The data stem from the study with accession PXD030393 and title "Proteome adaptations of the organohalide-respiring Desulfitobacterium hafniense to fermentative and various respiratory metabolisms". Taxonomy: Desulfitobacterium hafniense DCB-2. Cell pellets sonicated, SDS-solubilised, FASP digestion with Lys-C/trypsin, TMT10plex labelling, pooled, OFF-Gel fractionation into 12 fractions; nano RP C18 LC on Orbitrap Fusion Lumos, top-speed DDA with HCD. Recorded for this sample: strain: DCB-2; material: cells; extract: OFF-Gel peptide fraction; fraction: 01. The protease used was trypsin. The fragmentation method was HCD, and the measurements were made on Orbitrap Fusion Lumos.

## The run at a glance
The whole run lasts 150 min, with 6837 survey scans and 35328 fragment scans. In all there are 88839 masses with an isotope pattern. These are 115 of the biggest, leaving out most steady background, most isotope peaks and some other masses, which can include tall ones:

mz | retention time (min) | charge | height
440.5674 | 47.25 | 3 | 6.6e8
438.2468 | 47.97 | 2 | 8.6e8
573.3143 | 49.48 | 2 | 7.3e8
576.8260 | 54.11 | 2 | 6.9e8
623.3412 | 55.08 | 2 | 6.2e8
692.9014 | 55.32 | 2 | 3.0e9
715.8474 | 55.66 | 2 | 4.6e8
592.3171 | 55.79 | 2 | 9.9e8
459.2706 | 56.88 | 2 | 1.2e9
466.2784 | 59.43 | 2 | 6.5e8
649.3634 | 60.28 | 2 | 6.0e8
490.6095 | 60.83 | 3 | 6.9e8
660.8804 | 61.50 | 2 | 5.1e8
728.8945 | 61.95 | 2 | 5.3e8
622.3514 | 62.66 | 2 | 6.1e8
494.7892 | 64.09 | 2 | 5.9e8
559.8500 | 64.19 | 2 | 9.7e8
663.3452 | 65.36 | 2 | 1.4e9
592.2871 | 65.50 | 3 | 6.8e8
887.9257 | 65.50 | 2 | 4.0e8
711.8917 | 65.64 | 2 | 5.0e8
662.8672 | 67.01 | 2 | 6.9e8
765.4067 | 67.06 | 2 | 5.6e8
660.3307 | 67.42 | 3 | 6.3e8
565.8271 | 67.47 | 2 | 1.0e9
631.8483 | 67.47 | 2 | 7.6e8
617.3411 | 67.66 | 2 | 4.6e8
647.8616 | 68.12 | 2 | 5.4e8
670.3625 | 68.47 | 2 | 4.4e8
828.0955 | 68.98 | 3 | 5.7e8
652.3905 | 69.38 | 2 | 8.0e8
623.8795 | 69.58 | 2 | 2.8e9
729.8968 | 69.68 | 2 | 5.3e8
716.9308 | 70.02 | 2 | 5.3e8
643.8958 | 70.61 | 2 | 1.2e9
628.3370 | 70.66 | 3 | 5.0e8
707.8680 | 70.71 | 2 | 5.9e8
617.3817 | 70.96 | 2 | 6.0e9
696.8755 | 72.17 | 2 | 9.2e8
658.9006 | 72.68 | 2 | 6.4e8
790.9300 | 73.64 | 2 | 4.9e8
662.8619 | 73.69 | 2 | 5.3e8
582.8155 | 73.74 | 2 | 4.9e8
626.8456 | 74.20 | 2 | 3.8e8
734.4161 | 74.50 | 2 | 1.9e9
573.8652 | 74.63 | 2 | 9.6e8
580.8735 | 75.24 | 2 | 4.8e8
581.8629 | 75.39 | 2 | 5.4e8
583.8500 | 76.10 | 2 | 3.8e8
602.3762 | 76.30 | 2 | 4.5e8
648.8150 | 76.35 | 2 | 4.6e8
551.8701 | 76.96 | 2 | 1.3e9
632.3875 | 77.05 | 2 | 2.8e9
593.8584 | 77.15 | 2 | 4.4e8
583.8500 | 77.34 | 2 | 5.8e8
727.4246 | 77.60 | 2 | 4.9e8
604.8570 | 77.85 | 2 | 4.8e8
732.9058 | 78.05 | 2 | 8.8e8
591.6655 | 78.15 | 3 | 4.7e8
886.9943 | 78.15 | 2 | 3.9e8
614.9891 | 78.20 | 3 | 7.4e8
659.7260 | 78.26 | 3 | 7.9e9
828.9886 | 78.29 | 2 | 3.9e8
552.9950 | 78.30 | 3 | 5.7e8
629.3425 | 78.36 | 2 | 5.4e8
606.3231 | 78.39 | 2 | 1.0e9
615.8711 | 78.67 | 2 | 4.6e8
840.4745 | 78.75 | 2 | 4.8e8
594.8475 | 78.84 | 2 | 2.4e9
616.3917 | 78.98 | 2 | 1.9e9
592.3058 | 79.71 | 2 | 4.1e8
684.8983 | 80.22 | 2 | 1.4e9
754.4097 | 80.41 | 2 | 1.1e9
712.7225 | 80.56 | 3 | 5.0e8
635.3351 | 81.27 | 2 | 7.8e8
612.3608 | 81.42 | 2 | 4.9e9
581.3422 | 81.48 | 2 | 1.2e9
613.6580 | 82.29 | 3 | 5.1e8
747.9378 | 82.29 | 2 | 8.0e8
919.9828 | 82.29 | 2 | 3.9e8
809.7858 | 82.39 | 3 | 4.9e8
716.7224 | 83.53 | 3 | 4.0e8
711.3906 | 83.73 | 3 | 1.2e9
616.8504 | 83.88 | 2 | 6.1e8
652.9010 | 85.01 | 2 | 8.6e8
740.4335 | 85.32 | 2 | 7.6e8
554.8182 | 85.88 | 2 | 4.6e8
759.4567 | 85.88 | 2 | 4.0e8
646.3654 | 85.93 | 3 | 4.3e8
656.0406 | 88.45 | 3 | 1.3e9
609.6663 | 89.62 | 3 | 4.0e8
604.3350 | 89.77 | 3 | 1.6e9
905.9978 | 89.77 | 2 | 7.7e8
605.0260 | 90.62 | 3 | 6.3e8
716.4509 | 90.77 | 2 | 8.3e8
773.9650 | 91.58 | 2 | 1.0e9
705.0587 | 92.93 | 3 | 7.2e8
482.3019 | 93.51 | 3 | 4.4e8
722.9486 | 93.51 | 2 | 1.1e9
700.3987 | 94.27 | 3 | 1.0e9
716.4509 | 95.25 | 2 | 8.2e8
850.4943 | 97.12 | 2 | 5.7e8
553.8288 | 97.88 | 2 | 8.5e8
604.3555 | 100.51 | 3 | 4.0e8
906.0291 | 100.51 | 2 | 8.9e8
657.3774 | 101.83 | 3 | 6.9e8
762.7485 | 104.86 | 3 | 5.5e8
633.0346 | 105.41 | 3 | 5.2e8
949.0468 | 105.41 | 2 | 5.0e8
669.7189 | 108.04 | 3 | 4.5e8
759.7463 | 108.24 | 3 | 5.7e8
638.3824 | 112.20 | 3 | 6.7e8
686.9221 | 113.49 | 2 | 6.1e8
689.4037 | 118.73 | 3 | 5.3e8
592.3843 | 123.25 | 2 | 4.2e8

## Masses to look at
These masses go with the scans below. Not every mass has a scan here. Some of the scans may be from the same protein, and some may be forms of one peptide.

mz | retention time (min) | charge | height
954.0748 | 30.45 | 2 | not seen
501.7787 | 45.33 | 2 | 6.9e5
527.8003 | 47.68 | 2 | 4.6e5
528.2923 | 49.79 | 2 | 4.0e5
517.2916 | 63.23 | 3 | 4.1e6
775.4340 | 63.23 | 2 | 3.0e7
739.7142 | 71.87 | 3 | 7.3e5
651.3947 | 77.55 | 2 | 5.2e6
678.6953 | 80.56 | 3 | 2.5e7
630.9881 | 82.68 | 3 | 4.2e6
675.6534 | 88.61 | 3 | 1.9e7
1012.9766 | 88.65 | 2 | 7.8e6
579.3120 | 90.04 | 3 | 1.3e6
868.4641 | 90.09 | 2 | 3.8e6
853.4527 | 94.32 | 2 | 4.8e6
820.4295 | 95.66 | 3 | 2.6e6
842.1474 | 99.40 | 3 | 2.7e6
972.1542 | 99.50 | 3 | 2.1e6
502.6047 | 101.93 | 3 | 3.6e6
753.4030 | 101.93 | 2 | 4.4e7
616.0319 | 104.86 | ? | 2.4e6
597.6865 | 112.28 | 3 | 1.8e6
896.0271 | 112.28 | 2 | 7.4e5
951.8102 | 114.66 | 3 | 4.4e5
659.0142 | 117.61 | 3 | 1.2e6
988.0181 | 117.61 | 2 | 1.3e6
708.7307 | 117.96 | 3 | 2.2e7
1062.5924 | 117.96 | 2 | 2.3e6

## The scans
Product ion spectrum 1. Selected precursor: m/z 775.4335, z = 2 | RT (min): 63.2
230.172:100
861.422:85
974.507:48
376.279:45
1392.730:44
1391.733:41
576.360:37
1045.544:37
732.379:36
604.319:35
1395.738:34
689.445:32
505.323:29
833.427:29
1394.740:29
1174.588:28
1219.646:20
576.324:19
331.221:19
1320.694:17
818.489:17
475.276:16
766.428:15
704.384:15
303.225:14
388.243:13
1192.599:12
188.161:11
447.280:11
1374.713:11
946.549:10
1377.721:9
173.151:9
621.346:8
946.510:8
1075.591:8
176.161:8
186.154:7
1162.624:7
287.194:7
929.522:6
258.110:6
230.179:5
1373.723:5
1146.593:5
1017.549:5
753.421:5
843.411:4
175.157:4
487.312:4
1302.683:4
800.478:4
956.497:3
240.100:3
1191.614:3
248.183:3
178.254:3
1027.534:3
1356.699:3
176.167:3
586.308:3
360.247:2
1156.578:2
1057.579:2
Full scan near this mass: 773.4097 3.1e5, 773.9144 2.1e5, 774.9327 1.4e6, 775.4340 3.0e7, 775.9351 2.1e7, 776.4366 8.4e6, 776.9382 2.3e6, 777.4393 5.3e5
Marked peaks:
tag ion 230.172
b6 861.422
b7 974.507
y1 376.279
y3 576.360
b8 1045.544
b5 732.379
b4 604.319
y4 689.445
y2 505.323
a6 833.427
b9 1174.588
y9 1219.646
a4 576.324
b1 331.221
y5 818.489
b3 475.276
precursor-H2O(2+) 766.428
a5 704.384
a1 303.225
b2 388.243
a3 447.280
y6 946.549
a7 946.510
y7 1075.591
y8 1162.624
y6-NH3 929.522
EQ internal 258.110
a9 1146.593
a8 1017.549
b6-H2O 843.411
y2-H2O 487.312
y5-H2O 800.478
b7-H2O 956.497
EQ-H2O internal 240.100
b8-H2O 1027.534
b4-H2O 586.308
a2 360.247
b9-H2O 1156.578
y7-H2O 1057.579
Shortlist:
* [+229.1629]-TGSEQELAEK[+229.1629]	confident, 99%
Source protein: ParB-like partition protein (Dhaf_4953, B8G0K9)

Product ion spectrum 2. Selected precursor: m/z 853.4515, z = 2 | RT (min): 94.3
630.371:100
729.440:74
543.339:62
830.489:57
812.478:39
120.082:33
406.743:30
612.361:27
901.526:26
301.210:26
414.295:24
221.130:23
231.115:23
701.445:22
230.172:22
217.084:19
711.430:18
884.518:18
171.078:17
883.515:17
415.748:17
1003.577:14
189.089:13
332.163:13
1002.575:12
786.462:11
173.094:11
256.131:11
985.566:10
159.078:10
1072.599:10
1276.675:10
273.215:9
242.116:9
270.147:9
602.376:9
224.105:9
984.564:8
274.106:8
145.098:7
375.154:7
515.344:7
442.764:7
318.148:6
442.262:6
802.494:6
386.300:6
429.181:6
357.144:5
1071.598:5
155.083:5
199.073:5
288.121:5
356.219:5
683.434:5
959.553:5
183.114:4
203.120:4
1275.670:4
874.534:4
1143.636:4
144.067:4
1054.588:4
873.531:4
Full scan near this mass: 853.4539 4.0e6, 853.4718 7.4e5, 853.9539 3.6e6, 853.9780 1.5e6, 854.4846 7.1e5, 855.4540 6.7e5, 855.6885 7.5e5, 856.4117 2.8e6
Marked peaks: no assignments
Shortlist: none found

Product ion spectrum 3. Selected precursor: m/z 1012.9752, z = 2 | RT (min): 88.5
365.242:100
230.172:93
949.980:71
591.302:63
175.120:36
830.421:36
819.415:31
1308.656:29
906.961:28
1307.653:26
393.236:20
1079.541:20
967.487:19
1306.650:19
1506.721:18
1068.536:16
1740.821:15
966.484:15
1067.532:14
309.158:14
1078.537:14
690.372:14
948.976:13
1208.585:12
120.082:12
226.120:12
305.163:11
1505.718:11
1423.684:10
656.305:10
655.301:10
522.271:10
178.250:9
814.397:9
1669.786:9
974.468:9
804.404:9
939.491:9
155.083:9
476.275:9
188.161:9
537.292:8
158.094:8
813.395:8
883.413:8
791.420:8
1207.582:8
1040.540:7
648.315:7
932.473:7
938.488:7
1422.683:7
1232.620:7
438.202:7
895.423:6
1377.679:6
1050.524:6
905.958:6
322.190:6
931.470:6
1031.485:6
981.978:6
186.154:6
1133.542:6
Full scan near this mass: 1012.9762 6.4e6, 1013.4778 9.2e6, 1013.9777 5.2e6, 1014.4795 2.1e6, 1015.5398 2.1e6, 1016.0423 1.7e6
Marked peaks:
a1 365.242
tag ion 230.172
b3-CH4SO 591.302
y1 175.120
y8-CH4SO 830.421
b5-CH4SO 819.415
y12-CH4SO+2i 1308.656
y12-CH4SO+i 1307.653
b1 393.236
y12-CH4SO 1306.650
b7-CH4SO+i 1068.536
b6-CH4SO 966.484
b7-CH4SO 1067.532
y10-CH4SO 1078.537
b4-CH4SO 690.372
immonium F 120.082
PGA internal 226.120
y2-NH3 305.163
b3 655.301
y4 522.271
b2-CH4SO 476.275
y1-NH3 158.094
b5 883.413
y11-CH4SO 1207.582
y9-CH4SO+i 932.473
y2 322.190
y9-CH4SO 931.470
Shortlist:
* [+229.1629]-YM[+15.9949]DVEFTPGAM[+15.9949]EAFR	probable, 90%
Source protein: D-lactate dehydrogenase (Cytochrome) (Dhaf_4382, B8FVI5)

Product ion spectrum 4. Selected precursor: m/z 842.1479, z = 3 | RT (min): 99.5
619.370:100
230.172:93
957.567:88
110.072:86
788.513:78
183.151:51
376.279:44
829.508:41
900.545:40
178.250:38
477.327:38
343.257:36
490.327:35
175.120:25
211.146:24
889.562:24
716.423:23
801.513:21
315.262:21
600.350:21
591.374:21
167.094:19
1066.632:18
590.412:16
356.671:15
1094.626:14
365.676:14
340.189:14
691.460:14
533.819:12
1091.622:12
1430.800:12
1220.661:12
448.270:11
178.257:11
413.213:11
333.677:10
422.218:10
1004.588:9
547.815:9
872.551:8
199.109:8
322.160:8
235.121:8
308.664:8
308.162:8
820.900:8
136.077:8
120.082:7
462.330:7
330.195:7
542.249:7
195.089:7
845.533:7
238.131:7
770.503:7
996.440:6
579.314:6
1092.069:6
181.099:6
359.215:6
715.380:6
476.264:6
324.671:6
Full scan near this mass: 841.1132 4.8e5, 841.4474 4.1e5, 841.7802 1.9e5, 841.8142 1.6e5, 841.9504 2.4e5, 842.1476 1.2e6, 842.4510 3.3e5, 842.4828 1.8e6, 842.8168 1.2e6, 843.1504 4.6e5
Marked peaks:
b3 619.370
tag ion 230.172
b7 957.567
immonium H 110.072
y5 788.513
PI-CO internal 183.151
y1 376.279
b5 829.508
b6 900.545
y2 477.327
b1 343.257
b2 490.327
PI internal 211.146
y6 889.562
b4 716.423
a5 801.513
a1 315.262
a3 591.374
GH-CO internal 167.094
a8 1066.632
y3 590.412
b8 1094.626
EPI internal 340.189
y4 691.460
y8 1091.622
y11 1430.800
y9 1220.661
y7 1004.588
b8(2+) 547.815
a6 872.551
TP internal 199.109
HP internal 235.121
immonium F 120.082
a2 462.330
PLESD internal 542.249
GH internal 195.089
y5-H2O 770.503
TP-H2O internal 181.099
PIAGH internal 476.264
Shortlist:
* [+229.1629]-LFEPIAGHPLESDTPTLTK[+229.1629]	confident, 99%
Source protein: Iron-sulfur cluster binding protein (Dhaf_3260, B8G1M6)

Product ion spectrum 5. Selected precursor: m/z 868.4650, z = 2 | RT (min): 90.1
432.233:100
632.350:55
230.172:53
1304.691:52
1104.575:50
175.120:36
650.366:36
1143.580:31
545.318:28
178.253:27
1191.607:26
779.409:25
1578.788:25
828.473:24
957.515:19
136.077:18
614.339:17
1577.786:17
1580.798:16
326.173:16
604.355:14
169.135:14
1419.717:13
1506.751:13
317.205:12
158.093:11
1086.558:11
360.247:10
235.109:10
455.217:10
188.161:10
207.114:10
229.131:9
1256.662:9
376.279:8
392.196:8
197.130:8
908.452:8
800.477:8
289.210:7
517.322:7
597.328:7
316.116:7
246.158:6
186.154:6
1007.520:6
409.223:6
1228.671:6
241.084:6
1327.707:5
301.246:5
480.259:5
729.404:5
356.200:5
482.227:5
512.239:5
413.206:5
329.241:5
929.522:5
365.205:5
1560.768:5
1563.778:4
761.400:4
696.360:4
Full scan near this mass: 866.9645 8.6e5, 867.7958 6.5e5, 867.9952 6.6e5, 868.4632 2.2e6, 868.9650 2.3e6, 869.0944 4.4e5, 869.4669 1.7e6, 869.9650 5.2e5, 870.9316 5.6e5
Marked peaks:
b2 432.233
b4 632.350
tag ion 230.172
y12 1304.691
y10 1104.575
y1 175.120
y6 650.366
b9 1143.580
b3 545.318
y11 1191.607
y7 779.409
b6 828.473
b7 957.515
immonium Y 136.077
b4-H2O 614.339
PVE internal 326.173
a4 604.355
PV-CO internal 169.135
y13 1419.717
b1 317.205
y1-NH3 158.093
b8 1086.558
AY internal 235.109
PVEE internal 455.217
AY-CO internal 207.114
y2-NH3 229.131
b10 1256.662
y3-NH3 392.196
PV internal 197.130
y8 908.452
a6 800.477
a1 289.210
a3 517.322
EEG internal 316.116
y2 246.158
y9 1007.520
y3 409.223
a10 1228.671
b11 1327.707
y4 480.259
b5 729.404
PVEEG internal 512.239
DLSP internal 413.206
a7 929.522
y7-H2O 761.400
Shortlist:
* [+229.1629]-SDLSPVEEGLAYAR	confident, 99%
Source protein: ParB-like partition protein (Dhaf_4953, B8G0K9)

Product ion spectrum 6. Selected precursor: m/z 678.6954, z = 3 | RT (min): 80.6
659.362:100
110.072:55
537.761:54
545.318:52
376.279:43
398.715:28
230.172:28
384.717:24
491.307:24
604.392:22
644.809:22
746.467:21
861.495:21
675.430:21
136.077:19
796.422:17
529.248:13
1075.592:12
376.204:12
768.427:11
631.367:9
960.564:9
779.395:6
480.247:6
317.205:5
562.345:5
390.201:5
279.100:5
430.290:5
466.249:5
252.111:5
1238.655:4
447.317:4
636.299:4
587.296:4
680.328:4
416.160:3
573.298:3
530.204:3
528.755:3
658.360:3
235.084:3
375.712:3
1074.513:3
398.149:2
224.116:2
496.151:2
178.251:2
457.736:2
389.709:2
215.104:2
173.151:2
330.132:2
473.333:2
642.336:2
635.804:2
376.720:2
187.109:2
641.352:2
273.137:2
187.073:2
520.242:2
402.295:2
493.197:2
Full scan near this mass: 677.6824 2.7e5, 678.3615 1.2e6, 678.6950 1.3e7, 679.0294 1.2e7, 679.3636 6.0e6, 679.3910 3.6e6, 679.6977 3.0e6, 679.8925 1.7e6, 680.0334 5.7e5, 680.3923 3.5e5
Marked peaks:
b4 659.362
immonium H 110.072
b7(2+) 537.761
b3 545.318
y1 376.279
b5(2+) 398.715
tag ion 230.172
y2 491.307
y3 604.392
b9(2+) 644.809
y5 746.467
y6 861.495
y4 675.430
immonium Y 136.077
b5 796.422
b7-NH3(2+) 529.248
y8 1075.592
a5 768.427
a4 631.367
y7 960.564
b5-NH3 779.395
b6(2+) 480.247
b1 317.205
b5-NH3(2+) 390.201
YD internal 279.100
b2 430.290
NH internal 252.111
y9 1238.655
b9-NH3(2+) 636.299
b8(2+) 587.296
b10(2+) 680.328
HYD internal 416.160
y13(3+) 573.298
DNHY internal 530.204
b7-H2O(2+) 528.755
b7 1074.513
NH-CO internal 224.116
b5-H2O(2+) 389.709
DV internal 215.104
DVD internal 330.132
b4-NH3 642.336
b9-H2O(2+) 635.804
DV-CO internal 187.109
b4-H2O 641.352
DA internal 187.073
a2 402.295
YDVD internal 493.197
Shortlist:
* [+229.1629]-SLDNHYDVDAALDK[+229.1629]	confident, 99%
Source protein: Iron-sulfur cluster binding protein (Dhaf_3260, B8G1M6)

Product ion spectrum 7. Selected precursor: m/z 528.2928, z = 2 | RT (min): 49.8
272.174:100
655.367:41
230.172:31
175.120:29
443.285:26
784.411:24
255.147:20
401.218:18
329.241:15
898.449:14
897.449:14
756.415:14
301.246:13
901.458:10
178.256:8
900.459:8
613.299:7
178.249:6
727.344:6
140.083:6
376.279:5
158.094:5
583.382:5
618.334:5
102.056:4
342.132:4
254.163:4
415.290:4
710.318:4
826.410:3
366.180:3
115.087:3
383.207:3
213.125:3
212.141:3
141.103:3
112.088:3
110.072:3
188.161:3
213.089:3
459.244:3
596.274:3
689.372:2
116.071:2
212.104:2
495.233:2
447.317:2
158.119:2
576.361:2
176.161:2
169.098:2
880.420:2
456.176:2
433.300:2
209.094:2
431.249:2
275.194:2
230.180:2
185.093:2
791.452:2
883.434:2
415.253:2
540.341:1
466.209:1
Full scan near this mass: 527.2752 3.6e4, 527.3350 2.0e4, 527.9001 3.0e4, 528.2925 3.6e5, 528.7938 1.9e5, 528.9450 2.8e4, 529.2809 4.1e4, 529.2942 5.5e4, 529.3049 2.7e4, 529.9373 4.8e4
Marked peaks:
y2 272.174
b4 655.367
tag ion 230.172
y1 175.120
b2 443.285
b5 784.411
y2-NH3 255.147
y3 401.218
b1 329.241
a5 756.415
a1 301.246
y5 613.299
y6 727.344
y1-NH3 158.094
PDQ[+0.9840] internal 342.132
y2-H2O 254.163
a2 415.290
y6-NH3 710.318
y3-H2O 383.207
immonium R-NH3 112.088
PD internal 213.089
y5-NH3 596.274
NP internal 212.104
NPDQ[+0.9840] internal 456.176
PD-CO internal 185.093
b3 540.341
Shortlist:
* [+229.1629]-VNPDQ[+0.9840]PR	confident, 99%
Source protein: ParB-like partition protein (Dhaf_4953, B8G0K9)

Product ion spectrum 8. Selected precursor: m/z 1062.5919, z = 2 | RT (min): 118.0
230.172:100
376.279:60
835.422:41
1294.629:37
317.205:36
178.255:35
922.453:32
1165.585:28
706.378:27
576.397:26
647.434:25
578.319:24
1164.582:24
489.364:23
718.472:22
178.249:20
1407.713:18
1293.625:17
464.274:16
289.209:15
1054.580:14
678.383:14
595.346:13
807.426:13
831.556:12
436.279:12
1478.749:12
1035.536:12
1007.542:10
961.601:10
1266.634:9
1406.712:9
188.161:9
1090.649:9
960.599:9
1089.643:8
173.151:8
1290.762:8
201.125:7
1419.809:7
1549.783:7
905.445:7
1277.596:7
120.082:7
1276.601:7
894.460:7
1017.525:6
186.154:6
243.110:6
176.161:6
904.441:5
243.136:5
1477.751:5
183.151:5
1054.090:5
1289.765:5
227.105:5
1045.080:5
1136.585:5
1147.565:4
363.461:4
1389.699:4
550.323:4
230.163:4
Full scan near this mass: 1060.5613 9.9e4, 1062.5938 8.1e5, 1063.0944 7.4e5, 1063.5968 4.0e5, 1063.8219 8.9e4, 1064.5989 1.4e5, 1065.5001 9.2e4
Marked peaks:
tag ion 230.172
y1 376.279
b5 835.422
b1 317.205
b6 922.453
b8+i 1165.585
b4 706.378
y3 576.397
y4 647.434
b3 578.319
b8 1164.582
y2 489.364
y5 718.472
b9 1293.625
b2 464.274
a1 289.209
a4 678.383
a5 807.426
y6 831.556
a2 436.279
b7 1035.536
a7 1007.542
y7+i 961.601
b10 1406.712
y8+i 1090.649
y7 960.599
y8 1089.643
SL internal 201.125
b9-NH3+i 1277.596
immonium F 120.082
b9-NH3 1276.601
a6 894.460
b7-H2O 1017.525
NQ internal 243.110
b6-H2O 904.441
LE internal 243.136
b11 1477.751
y10 1289.765
a8 1136.585
b8-NH3 1147.565
a3 550.323
Shortlist:
* [+229.1629]-SFNQESLEELAASLK[+229.1629]	confident, 99%
Source protein: ParB-like partition protein (Dhaf_4953, B8G0K9)

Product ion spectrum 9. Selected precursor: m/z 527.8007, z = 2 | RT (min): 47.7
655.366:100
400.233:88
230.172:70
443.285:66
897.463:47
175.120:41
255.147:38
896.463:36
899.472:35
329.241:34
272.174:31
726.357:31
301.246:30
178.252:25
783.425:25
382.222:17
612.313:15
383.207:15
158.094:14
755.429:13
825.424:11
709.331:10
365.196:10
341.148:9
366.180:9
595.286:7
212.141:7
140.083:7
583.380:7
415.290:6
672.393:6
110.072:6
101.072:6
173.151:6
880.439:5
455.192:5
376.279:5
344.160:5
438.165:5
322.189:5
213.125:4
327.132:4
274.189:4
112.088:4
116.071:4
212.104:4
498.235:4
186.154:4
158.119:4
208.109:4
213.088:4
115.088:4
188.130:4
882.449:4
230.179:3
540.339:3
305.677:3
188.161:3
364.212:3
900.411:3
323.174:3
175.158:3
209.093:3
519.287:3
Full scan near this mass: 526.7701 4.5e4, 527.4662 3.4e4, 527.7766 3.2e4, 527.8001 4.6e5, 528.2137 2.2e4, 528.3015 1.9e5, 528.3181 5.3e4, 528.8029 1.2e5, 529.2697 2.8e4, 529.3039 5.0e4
Against scan 7, the neutral mass is about 0.98 Da lighter. Recurring here: that scan's b1, b2, b3, b4, y1 and y2. Moved by the same mass: scan 7's b5 to 783.425, y3 to 400.233, y5 to 612.313, y6 to 726.357.
Marked peaks:
b4 655.366
y3 400.233
tag ion 230.172
b2 443.285
y1 175.120
y2-NH3 255.147
b1 329.241
y2 272.174
y6 726.357
a1 301.246
b5 783.425
y3-H2O 382.222
y5 612.313
y3-NH3 383.207
y1-NH3 158.094
a5 755.429
y6-NH3 709.331
PDQ internal 341.148
y5-NH3 595.286
a2 415.290
immonium Q 101.072
NPDQ internal 455.192
NPD internal 327.132
immonium R-NH3 112.088
NP internal 212.104
y4-NH3 498.235
PD internal 213.088
b3 540.339
precursor-NH3(2+) 519.287
Shortlist:
* [+229.1629]-VNPDQPR	confident, 99%
Source protein: ParB-like partition protein (Dhaf_4953, B8G0K9)

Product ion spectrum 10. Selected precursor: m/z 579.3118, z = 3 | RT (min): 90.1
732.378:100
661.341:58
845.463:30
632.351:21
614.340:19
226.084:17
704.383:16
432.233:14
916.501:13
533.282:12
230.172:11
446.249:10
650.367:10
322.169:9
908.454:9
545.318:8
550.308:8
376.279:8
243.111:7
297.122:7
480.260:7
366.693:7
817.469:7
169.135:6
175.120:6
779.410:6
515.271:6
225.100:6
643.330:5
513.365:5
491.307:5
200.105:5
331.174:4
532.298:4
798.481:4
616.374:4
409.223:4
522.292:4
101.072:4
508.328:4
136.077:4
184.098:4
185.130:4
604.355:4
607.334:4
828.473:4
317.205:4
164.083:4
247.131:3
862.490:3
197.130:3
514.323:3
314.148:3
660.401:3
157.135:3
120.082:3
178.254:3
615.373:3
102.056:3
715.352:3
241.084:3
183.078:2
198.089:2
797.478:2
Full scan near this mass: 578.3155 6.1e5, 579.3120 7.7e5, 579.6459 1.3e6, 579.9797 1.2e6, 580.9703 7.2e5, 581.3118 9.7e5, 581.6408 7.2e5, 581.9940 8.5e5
Same neutral mass as scan 5, at another charge and at about the same time. The peaks in common include that scan's b4, b6, y1, y3, y4, y6, y7 and y8.
Marked peaks:
b4 632.351
b4-H2O 614.340
b2 432.233
tag ion 230.172
y6 650.367
y8 908.454
b3 545.318
y4 480.260
y1 175.120
y7 779.410
y3 409.223
immonium Y 136.077
a4 604.355
b6 828.473
b1 317.205
immonium E 102.056
Shortlist:
* [+229.1629]-SDLSPVEEGLAYAR	confident, 99%
Source protein: ParB-like partition protein (Dhaf_4953, B8G0K9)

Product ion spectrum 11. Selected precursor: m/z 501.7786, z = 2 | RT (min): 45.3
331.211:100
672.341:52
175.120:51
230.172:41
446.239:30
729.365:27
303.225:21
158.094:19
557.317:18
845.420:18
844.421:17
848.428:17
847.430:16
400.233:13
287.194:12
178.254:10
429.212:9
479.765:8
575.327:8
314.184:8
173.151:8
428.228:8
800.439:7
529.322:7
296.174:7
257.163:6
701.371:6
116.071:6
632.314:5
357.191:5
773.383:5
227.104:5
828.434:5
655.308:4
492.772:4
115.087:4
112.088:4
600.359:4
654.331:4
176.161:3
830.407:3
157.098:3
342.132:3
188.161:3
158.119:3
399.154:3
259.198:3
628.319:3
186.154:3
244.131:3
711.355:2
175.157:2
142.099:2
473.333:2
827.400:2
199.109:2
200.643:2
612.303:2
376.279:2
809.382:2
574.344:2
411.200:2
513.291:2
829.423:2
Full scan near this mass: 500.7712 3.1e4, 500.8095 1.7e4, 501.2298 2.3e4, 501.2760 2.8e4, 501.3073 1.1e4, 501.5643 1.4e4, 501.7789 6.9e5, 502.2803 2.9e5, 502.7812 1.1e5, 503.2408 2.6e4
Marked peaks:
y3 331.211
b4 672.341
y1 175.120
tag ion 230.172
y4 446.239
b5 729.365
a1 303.225
y1-NH3 158.094
b3 557.317
y4-NH3 429.212
y3-NH3 314.184
y4-H2O 428.228
a6 800.439
a3 529.322
y2-NH3 257.163
a5 701.371
PE internal 227.104
b6 828.434
y6-NH3 655.308
precursor-H2O(2+) 492.772
immonium R-NH3 112.088
b4-H2O 654.331
GV internal 157.098
PED internal 342.132
PEDG internal 399.154
b5-H2O 711.355
PE-CO internal 199.109
Shortlist:
* [+229.1629]-TPEDGVR	probable, 95%
Source protein: Iron-sulfur cluster binding protein (Dhaf_3260, B8G1M6)

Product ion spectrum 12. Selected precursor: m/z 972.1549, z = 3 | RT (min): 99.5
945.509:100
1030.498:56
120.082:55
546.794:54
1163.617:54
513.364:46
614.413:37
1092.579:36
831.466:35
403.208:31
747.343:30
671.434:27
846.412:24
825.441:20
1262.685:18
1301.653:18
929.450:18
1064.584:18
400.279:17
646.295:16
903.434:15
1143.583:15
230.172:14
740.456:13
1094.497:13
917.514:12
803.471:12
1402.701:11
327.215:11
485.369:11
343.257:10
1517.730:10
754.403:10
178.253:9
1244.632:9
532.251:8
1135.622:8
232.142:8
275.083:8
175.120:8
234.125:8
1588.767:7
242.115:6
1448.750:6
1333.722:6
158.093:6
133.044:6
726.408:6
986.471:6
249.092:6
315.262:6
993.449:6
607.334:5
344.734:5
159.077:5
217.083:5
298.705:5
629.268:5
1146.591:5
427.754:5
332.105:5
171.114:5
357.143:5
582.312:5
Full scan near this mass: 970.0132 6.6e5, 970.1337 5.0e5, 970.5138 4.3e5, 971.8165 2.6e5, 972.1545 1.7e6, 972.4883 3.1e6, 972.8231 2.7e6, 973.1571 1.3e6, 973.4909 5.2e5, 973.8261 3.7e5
Marked peaks:
b7 945.509
y10-CH4SO 1030.498
immonium F 120.082
b9 1163.617
b3 513.364
b4 614.413
b8 1092.579
b6 831.466
y4 403.208
y7 747.343
b5 671.434
y8 846.412
b10 1262.685
y13-CH4SO 1301.653
y9-CH4SO 929.450
a8 1064.584
b2 400.279
y6 646.295
y18-NH3(2+) 903.434
y11-CH4SO 1143.583
tag ion 230.172
y10 1094.497
a7 917.514
a6 803.471
y14-CH4SO 1402.701
a3 485.369
b1 343.257
y15-CH4SO 1517.730
y12-CH4SO 1244.632
y5 532.251
a9 1135.622
y2 232.142
C[+57.0215]N internal 275.083
y1 175.120
y16-CH4SO 1588.767
b12 1448.750
b11 1333.722
y1-NH3 158.093
immonium C(cam) 133.044
TM[+15.9949] internal 249.092
a1 315.262
y9 993.449
TG internal 159.077
DT internal 217.083
y6-NH3 629.268
b9-NH3 1146.591
GC[+57.0215]N internal 332.105
GI internal 171.114
Shortlist:
* [+229.1629]-IGITGC[+57.0215]NFAVADTGTITM[+15.9949]VTNEGNGR	confident, 99%
Source protein: Iron-sulfur cluster binding protein (Dhaf_3260, B8G1M6)

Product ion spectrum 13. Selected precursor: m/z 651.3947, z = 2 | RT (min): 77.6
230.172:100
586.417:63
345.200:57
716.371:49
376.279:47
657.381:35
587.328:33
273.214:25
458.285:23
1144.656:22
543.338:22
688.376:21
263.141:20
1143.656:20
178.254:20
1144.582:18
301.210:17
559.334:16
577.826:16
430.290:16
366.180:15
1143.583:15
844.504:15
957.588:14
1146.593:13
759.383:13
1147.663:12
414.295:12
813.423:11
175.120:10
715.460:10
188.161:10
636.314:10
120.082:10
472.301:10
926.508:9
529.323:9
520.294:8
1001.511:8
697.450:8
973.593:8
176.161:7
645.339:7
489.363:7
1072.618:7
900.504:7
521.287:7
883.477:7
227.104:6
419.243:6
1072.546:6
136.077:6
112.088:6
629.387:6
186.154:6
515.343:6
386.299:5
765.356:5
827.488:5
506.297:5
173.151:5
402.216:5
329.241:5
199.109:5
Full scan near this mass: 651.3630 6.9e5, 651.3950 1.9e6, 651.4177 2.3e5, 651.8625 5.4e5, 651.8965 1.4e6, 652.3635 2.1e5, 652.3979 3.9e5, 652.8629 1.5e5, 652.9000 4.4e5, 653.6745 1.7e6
Marked peaks:
tag ion 230.172
y3 586.417
b1 345.200
b4 716.371
y1 376.279
b3 587.328
b2 458.285
a4 688.376
a3 559.334
a2 430.290
y5 844.504
y6 957.588
b5 813.423
y4 715.460
b6 926.508
y4-H2O 697.450
y2 489.363
Shortlist:
* [+229.1629]-DIEEPLK[+229.1629]	confident, 99%
Source protein: Transcriptional regulator (Dhaf_4453, B8FVQ5)

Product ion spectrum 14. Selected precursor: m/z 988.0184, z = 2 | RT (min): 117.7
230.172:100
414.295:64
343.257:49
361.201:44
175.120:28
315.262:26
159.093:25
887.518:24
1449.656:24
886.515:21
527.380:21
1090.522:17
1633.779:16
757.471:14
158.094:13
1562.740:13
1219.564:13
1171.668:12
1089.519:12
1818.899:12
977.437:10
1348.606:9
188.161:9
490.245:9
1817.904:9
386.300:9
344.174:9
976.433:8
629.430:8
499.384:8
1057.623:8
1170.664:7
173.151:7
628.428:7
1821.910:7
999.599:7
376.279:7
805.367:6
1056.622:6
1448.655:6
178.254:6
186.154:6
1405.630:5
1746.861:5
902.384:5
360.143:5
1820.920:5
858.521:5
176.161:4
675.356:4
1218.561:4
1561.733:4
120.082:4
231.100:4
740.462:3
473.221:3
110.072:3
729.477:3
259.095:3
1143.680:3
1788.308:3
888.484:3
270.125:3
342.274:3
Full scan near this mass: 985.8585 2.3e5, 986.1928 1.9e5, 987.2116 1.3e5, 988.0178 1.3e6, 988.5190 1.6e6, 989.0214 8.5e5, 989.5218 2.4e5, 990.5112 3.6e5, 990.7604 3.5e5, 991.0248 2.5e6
Marked peaks:
tag ion 230.172
b2 414.295
b1 343.257
y2 361.201
y1 175.120
a1 315.262
immonium W 159.093
b6 886.515
b3 527.380
b5 757.471
y1-NH3 158.094
y8 1089.519
y7+i 977.437
y3 490.245
a2 386.300
y2-NH3 344.174
y7 976.433
a3 499.384
b8+i 1057.623
b9 1170.664
b4 628.428
b7 999.599
y5 805.367
b8 1056.622
y11 1448.655
y6-NH3 902.384
TEE internal 360.143
a6 858.521
y9 1218.561
y12 1561.733
TE internal 231.100
y3-NH3 473.221
a5 729.477
EE internal 259.095
Shortlist:
* [+229.1629]-LAITEELGNWEEWR	confident, 99%
Source protein: Iron-sulfur cluster binding protein (Dhaf_3260, B8G1M6)

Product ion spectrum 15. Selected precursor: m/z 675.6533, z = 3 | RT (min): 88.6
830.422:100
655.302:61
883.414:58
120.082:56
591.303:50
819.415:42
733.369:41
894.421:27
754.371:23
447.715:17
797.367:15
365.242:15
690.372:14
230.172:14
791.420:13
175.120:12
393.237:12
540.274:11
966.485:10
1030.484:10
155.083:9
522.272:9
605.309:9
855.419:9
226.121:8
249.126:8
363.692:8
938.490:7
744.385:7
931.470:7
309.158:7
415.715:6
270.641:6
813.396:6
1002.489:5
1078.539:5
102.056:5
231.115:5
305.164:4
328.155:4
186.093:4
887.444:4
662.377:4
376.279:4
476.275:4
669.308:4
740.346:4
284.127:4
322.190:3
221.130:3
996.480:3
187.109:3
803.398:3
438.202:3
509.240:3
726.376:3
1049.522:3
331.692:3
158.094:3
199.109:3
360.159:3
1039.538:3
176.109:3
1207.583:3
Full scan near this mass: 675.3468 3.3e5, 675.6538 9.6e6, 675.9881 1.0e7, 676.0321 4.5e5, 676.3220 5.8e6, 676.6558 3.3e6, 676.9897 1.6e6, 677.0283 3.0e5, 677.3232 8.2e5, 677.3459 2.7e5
Same neutral mass as scan 3, at another charge and at about the same time. Recurring here: that scan's b1, b3, b5, y1, y2 and y4.
Marked peaks:
y8-CH4SO 830.422
b3 655.302
b5 883.414
immonium F 120.082
b3-CH4SO 591.303
b5-CH4SO 819.415
y7-CH4SO 733.369
y8 894.421
b4 754.371
y8(2+) 447.715
y7 797.367
a1 365.242
b4-CH4SO 690.372
tag ion 230.172
y1 175.120
b1 393.237
b2 540.274
b6-CH4SO 966.485
b6 1030.484
PG internal 155.083
y4 522.272
y5-CH4SO 605.309
a5 855.419
PGA internal 226.121
FT internal 249.126
y9-CH4SO 931.470
y8-CH4SO(2+) 415.715
a6 1002.489
y10-CH4SO 1078.539
immonium E 102.056
FT-H2O internal 231.115
y2-NH3 305.164
b2-CH4SO 476.275
y5 669.308
y6 740.346
y2 322.190
FT-CO internal 221.130
a4 726.376
y1-NH3 158.094
TP internal 199.109
y11-CH4SO 1207.583
Shortlist:
* [+229.1629]-YM[+15.9949]DVEFTPGAM[+15.9949]EAFR	confident, 99%
Source protein: D-lactate dehydrogenase (Cytochrome) (Dhaf_4382, B8FVI5)

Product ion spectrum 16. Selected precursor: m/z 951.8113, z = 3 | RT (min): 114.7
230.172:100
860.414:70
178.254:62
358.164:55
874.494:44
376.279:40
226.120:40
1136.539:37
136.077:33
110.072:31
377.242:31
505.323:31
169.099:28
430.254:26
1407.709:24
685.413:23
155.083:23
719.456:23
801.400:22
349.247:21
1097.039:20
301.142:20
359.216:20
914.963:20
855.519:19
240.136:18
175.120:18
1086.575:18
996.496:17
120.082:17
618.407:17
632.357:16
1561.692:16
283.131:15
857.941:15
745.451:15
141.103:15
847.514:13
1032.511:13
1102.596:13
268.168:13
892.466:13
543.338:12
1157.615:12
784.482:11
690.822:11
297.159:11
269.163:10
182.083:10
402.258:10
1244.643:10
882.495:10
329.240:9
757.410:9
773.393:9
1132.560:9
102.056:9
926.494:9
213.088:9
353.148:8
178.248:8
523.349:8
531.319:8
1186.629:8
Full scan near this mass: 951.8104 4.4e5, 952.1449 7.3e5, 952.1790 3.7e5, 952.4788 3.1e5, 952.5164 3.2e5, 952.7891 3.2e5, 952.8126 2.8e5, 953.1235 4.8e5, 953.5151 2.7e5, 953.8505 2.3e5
Marked peaks:
tag ion 230.172
b6 874.494
GPA internal 226.120
immonium Y 136.077
immonium H 110.072
b1 377.242
b11 1407.709
b13(2+) 801.400
a1 349.247
b15(2+) 914.963
PAA internal 240.136
b8 1086.575
b16(2+) 996.496
immonium F 120.082
b14(2+) 857.941
b5 745.451
PGL internal 268.168
b9 1157.615
GPAA internal 297.159
y1 182.083
b10 1244.643
y8-H2O 773.393
immonium E 102.056
b3 531.319
Shortlist:
* [+229.1629]-FPGLTEPDASYHGLNYAEALGPAAY	confident, 98%
Source protein: O-acetylhomoserine/O-acetylserine sulfhydrylase (Dhaf_1146, B8G0Z0)

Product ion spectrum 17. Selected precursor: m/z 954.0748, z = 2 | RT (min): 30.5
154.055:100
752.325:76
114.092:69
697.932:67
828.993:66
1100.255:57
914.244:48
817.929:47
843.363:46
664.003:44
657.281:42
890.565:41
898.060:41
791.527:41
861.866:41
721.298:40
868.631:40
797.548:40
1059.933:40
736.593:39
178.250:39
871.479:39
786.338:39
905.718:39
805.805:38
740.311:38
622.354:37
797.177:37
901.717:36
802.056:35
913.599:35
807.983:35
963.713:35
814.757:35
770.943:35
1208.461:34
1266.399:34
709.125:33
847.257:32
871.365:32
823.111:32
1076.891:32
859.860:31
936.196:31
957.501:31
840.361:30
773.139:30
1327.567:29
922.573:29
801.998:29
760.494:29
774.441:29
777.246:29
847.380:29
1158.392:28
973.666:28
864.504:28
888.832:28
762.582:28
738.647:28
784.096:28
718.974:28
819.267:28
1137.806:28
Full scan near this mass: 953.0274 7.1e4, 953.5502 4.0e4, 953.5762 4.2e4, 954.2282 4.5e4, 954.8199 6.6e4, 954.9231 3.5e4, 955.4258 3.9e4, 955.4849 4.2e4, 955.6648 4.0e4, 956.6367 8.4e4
Marked peaks: no assignments
Shortlist: unidentified

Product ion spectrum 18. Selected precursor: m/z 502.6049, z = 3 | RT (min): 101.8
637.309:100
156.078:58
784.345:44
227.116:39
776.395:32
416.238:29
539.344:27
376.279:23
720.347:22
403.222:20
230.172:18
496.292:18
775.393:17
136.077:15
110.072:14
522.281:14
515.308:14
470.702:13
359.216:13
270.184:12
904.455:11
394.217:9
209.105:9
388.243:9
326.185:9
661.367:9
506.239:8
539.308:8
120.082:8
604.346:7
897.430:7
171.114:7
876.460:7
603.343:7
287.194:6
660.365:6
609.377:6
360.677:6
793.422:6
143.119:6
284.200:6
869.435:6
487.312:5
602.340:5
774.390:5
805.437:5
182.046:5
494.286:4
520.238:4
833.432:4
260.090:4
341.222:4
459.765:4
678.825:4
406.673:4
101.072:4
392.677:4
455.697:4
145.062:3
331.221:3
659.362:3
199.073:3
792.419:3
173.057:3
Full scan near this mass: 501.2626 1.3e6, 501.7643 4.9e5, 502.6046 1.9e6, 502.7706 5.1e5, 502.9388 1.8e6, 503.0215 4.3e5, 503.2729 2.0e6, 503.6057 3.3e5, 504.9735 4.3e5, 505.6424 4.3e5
Marked peaks:
b3 637.309
y1 156.078
b4 784.345
y2 227.116
b4-CH4SO 720.347
tag ion 230.172
y5 496.292
immonium Y 136.077
immonium H 110.072
b2 522.281
b1 359.216
GLV internal 270.184
y2-H2O 209.105
y3 326.185
b5 897.430
IG internal 171.114
y6 609.377
IG-CO internal 143.119
IIG internal 284.200
a5 869.435
a2 494.286
b5-CH4SO 833.432
GLVA internal 341.222
a1 331.221
Shortlist:
* [+229.1629]-EYDM[+15.9949]IIGLVAH	confident, 99%
Source protein: D-lactate dehydrogenase (Cytochrome) (Dhaf_4382, B8FVI5)

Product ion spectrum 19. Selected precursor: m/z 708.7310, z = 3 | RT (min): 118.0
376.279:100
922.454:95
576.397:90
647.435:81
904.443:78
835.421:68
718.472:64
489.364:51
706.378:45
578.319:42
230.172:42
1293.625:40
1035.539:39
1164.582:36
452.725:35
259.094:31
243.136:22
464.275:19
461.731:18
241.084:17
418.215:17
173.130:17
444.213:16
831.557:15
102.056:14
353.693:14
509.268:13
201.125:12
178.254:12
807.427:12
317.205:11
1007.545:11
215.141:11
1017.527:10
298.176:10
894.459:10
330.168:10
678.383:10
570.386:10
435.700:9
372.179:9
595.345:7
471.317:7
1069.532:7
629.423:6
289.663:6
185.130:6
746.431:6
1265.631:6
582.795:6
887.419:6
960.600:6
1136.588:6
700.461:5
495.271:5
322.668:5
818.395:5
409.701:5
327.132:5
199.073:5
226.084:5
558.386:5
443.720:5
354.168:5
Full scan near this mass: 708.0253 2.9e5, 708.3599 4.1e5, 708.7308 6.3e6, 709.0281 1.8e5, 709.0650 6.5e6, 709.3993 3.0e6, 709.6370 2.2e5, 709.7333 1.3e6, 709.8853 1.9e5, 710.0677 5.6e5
Same neutral mass as scan 8, at another charge and at about the same time. Shared peaks include that scan's b9, y1, y2, y3, y4, y5, y6 and y7.
Marked peaks:
y1 376.279
b6 922.454
y3 576.397
y4 647.435
b6-H2O 904.443
b5 835.421
y5 718.472
y2 489.364
b4 706.378
b3 578.319
tag ion 230.172
b9 1293.625
b7 1035.539
b8 1164.582
EE internal 259.094
LE internal 243.136
b2 464.275
EE-H2O internal 241.084
SL-CO internal 173.130
y6 831.557
immonium E 102.056
SL internal 201.125
a5 807.427
b1 317.205
a7 1007.545
LE-CO internal 215.141
b7-H2O 1017.527
a6 894.459
ESL internal 330.168
a4 678.383
LEE internal 372.179
y4-H2O 629.423
LA internal 185.130
a9 1265.631
y7 960.600
a8 1136.588
y5-H2O 700.461
b5-NH3 818.395
y3-H2O 558.386
LEE-H2O internal 354.168
Shortlist:
* [+229.1629]-SFNQESLEELAASLK[+229.1629]	confident, 99%
Source protein: ParB-like partition protein (Dhaf_4953, B8G0K9)

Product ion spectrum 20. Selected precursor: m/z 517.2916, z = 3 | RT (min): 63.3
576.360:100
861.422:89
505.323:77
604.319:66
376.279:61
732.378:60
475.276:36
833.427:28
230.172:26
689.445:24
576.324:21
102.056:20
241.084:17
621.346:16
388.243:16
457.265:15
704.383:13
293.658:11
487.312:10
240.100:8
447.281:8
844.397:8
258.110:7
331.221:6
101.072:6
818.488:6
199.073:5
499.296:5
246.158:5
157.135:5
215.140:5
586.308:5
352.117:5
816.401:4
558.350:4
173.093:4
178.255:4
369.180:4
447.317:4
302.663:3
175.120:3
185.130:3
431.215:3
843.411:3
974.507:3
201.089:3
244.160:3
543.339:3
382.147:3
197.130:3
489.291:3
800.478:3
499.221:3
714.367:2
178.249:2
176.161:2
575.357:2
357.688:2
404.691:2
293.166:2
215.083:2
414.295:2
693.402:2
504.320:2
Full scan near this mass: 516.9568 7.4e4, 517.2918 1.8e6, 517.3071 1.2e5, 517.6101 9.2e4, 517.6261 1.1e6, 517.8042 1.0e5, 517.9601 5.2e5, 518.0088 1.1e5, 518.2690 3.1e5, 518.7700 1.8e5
Same neutral mass as scan 1, in a different charge state and at about the same time. Recurring here: that scan's b5, b6, b7, y1, y2, y3, y4 and y5.
Marked peaks:
y3 576.360
b6 861.422
y2 505.323
b4 604.319
y1 376.279
b5 732.378
b3 475.276
a6 833.427
tag ion 230.172
y4 689.445
a4 576.324
immonium E 102.056
b2 388.243
b3-H2O 457.265
a5 704.383
y2-H2O 487.312
EQ-H2O internal 240.100
a3 447.281
b6-NH3 844.397
EQ internal 258.110
b1 331.221
immonium Q 101.072
y5 818.488
LA-CO internal 157.135
b4-H2O 586.308
y3-H2O 558.350
AE-CO internal 173.093
LA internal 185.130
b6-H2O 843.411
b7 974.507
AE internal 201.089
y2-H2O(2+) 244.160
y5-H2O 800.478
b5-H2O 714.367
Shortlist:
* [+229.1629]-TGSEQELAEK[+229.1629]	confident, 99%
Source protein: ParB-like partition protein (Dhaf_4953, B8G0K9)

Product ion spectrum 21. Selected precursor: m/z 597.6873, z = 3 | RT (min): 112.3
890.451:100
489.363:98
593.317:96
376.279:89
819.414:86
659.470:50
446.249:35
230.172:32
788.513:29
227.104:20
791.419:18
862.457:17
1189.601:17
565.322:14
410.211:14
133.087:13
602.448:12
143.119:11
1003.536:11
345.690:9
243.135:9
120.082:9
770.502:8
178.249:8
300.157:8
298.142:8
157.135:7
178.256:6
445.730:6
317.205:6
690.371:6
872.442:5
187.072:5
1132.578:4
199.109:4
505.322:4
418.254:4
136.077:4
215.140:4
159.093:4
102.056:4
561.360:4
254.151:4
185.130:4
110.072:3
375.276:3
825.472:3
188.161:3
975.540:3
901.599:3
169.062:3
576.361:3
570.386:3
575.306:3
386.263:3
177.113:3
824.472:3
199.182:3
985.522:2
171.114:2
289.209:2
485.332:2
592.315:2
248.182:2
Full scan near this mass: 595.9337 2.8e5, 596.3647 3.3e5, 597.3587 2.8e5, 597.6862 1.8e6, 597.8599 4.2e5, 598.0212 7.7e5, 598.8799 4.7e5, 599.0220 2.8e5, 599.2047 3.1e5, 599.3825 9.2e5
Marked peaks:
b6 890.451
y2 489.363
b3 593.317
y1 376.279
b5 819.414
y4 659.470
b2 446.249
tag ion 230.172
y5 788.513
PQ[+0.9840] internal 227.104
a5 791.419
a6 862.457
b9 1189.601
a3 565.322
y3 602.448
GI-CO internal 143.119
b7 1003.536
IE internal 243.135
immonium F 120.082
y5-H2O 770.502
IEG internal 300.157
PQ[+0.9840]A internal 298.142
AI-CO internal 157.135
b1 317.205
b4 690.371
b6-H2O 872.442
EG internal 187.072
b8 1132.578
PQ[+0.9840]-CO internal 199.109
a2 418.254
IE-CO internal 215.140
immonium E 102.056
AI internal 185.130
a7 975.540
y6 901.599
EG-H2O internal 169.062
b3-H2O 575.306
b7-H2O 985.522
GI internal 171.114
a1 289.209
Shortlist:
* [+229.1629]-SEFPQ[+0.9840]AIEGILK[+229.1629]	confident, 99%
Source protein: D-lactate dehydrogenase (Cytochrome) (Dhaf_4382, B8FVI5)

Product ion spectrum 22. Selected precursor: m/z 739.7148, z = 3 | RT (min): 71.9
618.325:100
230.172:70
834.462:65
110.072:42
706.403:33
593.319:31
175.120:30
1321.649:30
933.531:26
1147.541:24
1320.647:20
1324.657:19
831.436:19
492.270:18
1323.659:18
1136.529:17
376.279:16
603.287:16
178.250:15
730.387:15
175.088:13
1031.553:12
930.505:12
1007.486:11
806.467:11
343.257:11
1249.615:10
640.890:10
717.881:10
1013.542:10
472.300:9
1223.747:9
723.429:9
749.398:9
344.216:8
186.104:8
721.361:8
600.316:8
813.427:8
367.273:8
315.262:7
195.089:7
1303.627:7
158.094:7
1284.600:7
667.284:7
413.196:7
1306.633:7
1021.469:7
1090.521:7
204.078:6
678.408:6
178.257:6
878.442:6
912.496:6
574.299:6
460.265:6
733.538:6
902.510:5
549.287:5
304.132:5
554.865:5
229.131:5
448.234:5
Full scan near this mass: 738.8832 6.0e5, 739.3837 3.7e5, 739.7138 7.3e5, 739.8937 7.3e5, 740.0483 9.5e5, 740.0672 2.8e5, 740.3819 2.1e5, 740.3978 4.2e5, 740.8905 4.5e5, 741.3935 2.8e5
Marked peaks:
y6 618.325
tag ion 230.172
b5 834.462
immonium H 110.072
b4 706.403
b3 593.319
y1 175.120
b6 933.531
y12 1147.541
b2 492.270
a5 806.467
y6-H2O 600.316
HG internal 195.089
y1-NH3 158.094
y13 1284.600
y11 1090.521
a4 678.408
Shortlist:
* [+229.1629]-FDTLQVHGGQTADPTTGSR	confident, 99%
Source protein: O-acetylhomoserine/O-acetylserine sulfhydrylase (Dhaf_1146, B8G0Z0)

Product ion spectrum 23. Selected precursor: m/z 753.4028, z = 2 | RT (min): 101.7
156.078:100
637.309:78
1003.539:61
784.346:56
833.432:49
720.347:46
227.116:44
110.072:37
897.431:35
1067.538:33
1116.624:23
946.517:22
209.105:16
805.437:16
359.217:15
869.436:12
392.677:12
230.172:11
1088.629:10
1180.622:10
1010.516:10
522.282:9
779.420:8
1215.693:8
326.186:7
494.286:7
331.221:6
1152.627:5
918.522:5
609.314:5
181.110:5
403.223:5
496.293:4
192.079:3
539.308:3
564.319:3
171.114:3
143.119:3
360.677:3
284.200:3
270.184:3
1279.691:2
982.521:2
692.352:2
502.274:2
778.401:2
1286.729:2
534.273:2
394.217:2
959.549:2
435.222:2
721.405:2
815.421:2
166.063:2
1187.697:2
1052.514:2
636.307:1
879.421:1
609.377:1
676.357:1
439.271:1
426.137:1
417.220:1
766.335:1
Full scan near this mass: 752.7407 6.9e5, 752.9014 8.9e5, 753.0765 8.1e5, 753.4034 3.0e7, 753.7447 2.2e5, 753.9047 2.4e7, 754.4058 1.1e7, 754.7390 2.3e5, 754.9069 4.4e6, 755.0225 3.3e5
Same neutral mass as scan 18, at another charge and at about the same time. Shared peaks include that scan's b3, b4, b5, y1, y2, y3, y5 and y6.
Marked peaks:
y1 156.078
b3 637.309
b7-CH4SO 1003.539
b4 784.346
b5-CH4SO 833.432
b4-CH4SO 720.347
y2 227.116
immonium H 110.072
b5 897.431
b7 1067.538
b8-CH4SO 1116.624
b6-CH4SO 946.517
y2-H2O 209.105
b1 359.217
a5 869.436
tag ion 230.172
b8 1180.622
b6 1010.516
b2 522.282
b9-CH4SO 1215.693
y3 326.186
a2 494.286
a1 331.221
a8 1152.627
a3 609.314
y5 496.293
IG internal 171.114
IG-CO internal 143.119
IIG internal 284.200
GLV internal 270.184
b9 1279.691
a6 982.521
b10-CH4SO 1286.729
precursor-CH4SO(2+) 721.405
b5-H2O 879.421
y6 609.377
y4 439.271
YDM[+15.9949] internal 426.137
b4-H2O 766.335
Shortlist:
* [+229.1629]-EYDM[+15.9949]IIGLVAH	confident, 99%
Source protein: D-lactate dehydrogenase (Cytochrome) (Dhaf_4382, B8FVI5)

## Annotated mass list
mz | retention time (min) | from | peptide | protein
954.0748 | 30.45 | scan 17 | unassigned | -
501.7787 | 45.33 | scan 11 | [+229.1629]-TPEDGVR | Iron-sulfur cluster binding protein (B8G1M6)
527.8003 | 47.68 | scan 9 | [+229.1629]-VNPDQPR | ParB-like partition protein (B8G0K9)
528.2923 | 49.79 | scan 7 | [+229.1629]-VNPDQ[+0.9840]PR | ParB-like partition protein (B8G0K9)
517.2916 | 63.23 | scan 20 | [+229.1629]-TGSEQELAEK[+229.1629] | ParB-like partition protein (B8G0K9)
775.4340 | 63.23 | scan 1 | [+229.1629]-TGSEQELAEK[+229.1629] | ParB-like partition protein (B8G0K9)
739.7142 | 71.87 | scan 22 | [+229.1629]-FDTLQVHGGQTADPTTGSR | O-acetylhomoserine/O-acetylserine sulfhydrylase (B8G0Z0)
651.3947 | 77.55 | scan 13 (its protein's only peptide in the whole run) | [+229.1629]-DIEEPLK[+229.1629] | Transcriptional regulator (B8FVQ5) (rests on one peptide)
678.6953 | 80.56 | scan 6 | [+229.1629]-SLDNHYDVDAALDK[+229.1629] | Iron-sulfur cluster binding protein (B8G1M6)
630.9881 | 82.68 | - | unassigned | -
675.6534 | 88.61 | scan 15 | [+229.1629]-YM[+15.9949]DVEFTPGAM[+15.9949]EAFR | D-lactate dehydrogenase (Cytochrome) (B8FVI5)
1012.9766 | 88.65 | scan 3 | [+229.1629]-YM[+15.9949]DVEFTPGAM[+15.9949]EAFR | D-lactate dehydrogenase (Cytochrome) (B8FVI5)
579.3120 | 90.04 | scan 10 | [+229.1629]-SDLSPVEEGLAYAR | ParB-like partition protein (B8G0K9)
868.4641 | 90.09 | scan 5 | [+229.1629]-SDLSPVEEGLAYAR | ParB-like partition protein (B8G0K9)
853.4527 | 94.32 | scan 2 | unassigned | -
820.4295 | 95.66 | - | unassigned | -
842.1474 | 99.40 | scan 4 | [+229.1629]-LFEPIAGHPLESDTPTLTK[+229.1629] | Iron-sulfur cluster binding protein (B8G1M6)
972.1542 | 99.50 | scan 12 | [+229.1629]-IGITGC[+57.0215]NFAVADTGTITM[+15.9949]VTNEGNGR | Iron-sulfur cluster binding protein (B8G1M6)
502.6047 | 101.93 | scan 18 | [+229.1629]-EYDM[+15.9949]IIGLVAH | D-lactate dehydrogenase (Cytochrome) (B8FVI5)
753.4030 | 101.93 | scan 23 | [+229.1629]-EYDM[+15.9949]IIGLVAH | D-lactate dehydrogenase (Cytochrome) (B8FVI5)
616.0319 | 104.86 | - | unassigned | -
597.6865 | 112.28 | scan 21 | [+229.1629]-SEFPQ[+0.9840]AIEGILK[+229.1629] | D-lactate dehydrogenase (Cytochrome) (B8FVI5)
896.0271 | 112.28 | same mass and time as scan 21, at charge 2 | [+229.1629]-SEFPQ[+0.9840]AIEGILK[+229.1629] | D-lactate dehydrogenase (Cytochrome) (B8FVI5)
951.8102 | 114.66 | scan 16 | [+229.1629]-FPGLTEPDASYHGLNYAEALGPAAY | O-acetylhomoserine/O-acetylserine sulfhydrylase (B8G0Z0)
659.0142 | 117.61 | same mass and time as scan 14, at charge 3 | [+229.1629]-LAITEELGNWEEWR | Iron-sulfur cluster binding protein (B8G1M6)
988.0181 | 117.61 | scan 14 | [+229.1629]-LAITEELGNWEEWR | Iron-sulfur cluster binding protein (B8G1M6)
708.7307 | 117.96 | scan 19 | [+229.1629]-SFNQESLEELAASLK[+229.1629] | ParB-like partition protein (B8G0K9)
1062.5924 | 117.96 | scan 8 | [+229.1629]-SFNQESLEELAASLK[+229.1629] | ParB-like partition protein (B8G0K9)

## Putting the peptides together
- Scans 1, 5, 7, 8, 9, 10, 19 and 20: 4 peptides of ParB-like partition protein (Dhaf_4953, B8G0K9). These scans cover residues 35-41, 43-57, 100-109 and 118-131 of its 283 residues.
- Scans 3, 15, 18, 21 and 23: 3 peptides of D-lactate dehydrogenase (Cytochrome) (Dhaf_4382, B8FVI5). These scans cover residues 346-357, 361-371 and 425-439 of its 459 residues.
- Scans 4, 6, 11, 12 and 14: 5 peptides of Iron-sulfur cluster binding protein (Dhaf_3260, B8G1M6). These scans cover residues 2-15, 38-51, 88-94, 167-185 and 200-225 of its 480 residues.
- Scans 16 and 22: 2 peptides of O-acetylhomoserine/O-acetylserine sulfhydrylase (Dhaf_1146, B8G0Z0). These scans cover residues 8-26 and 236-260 of its 429 residues.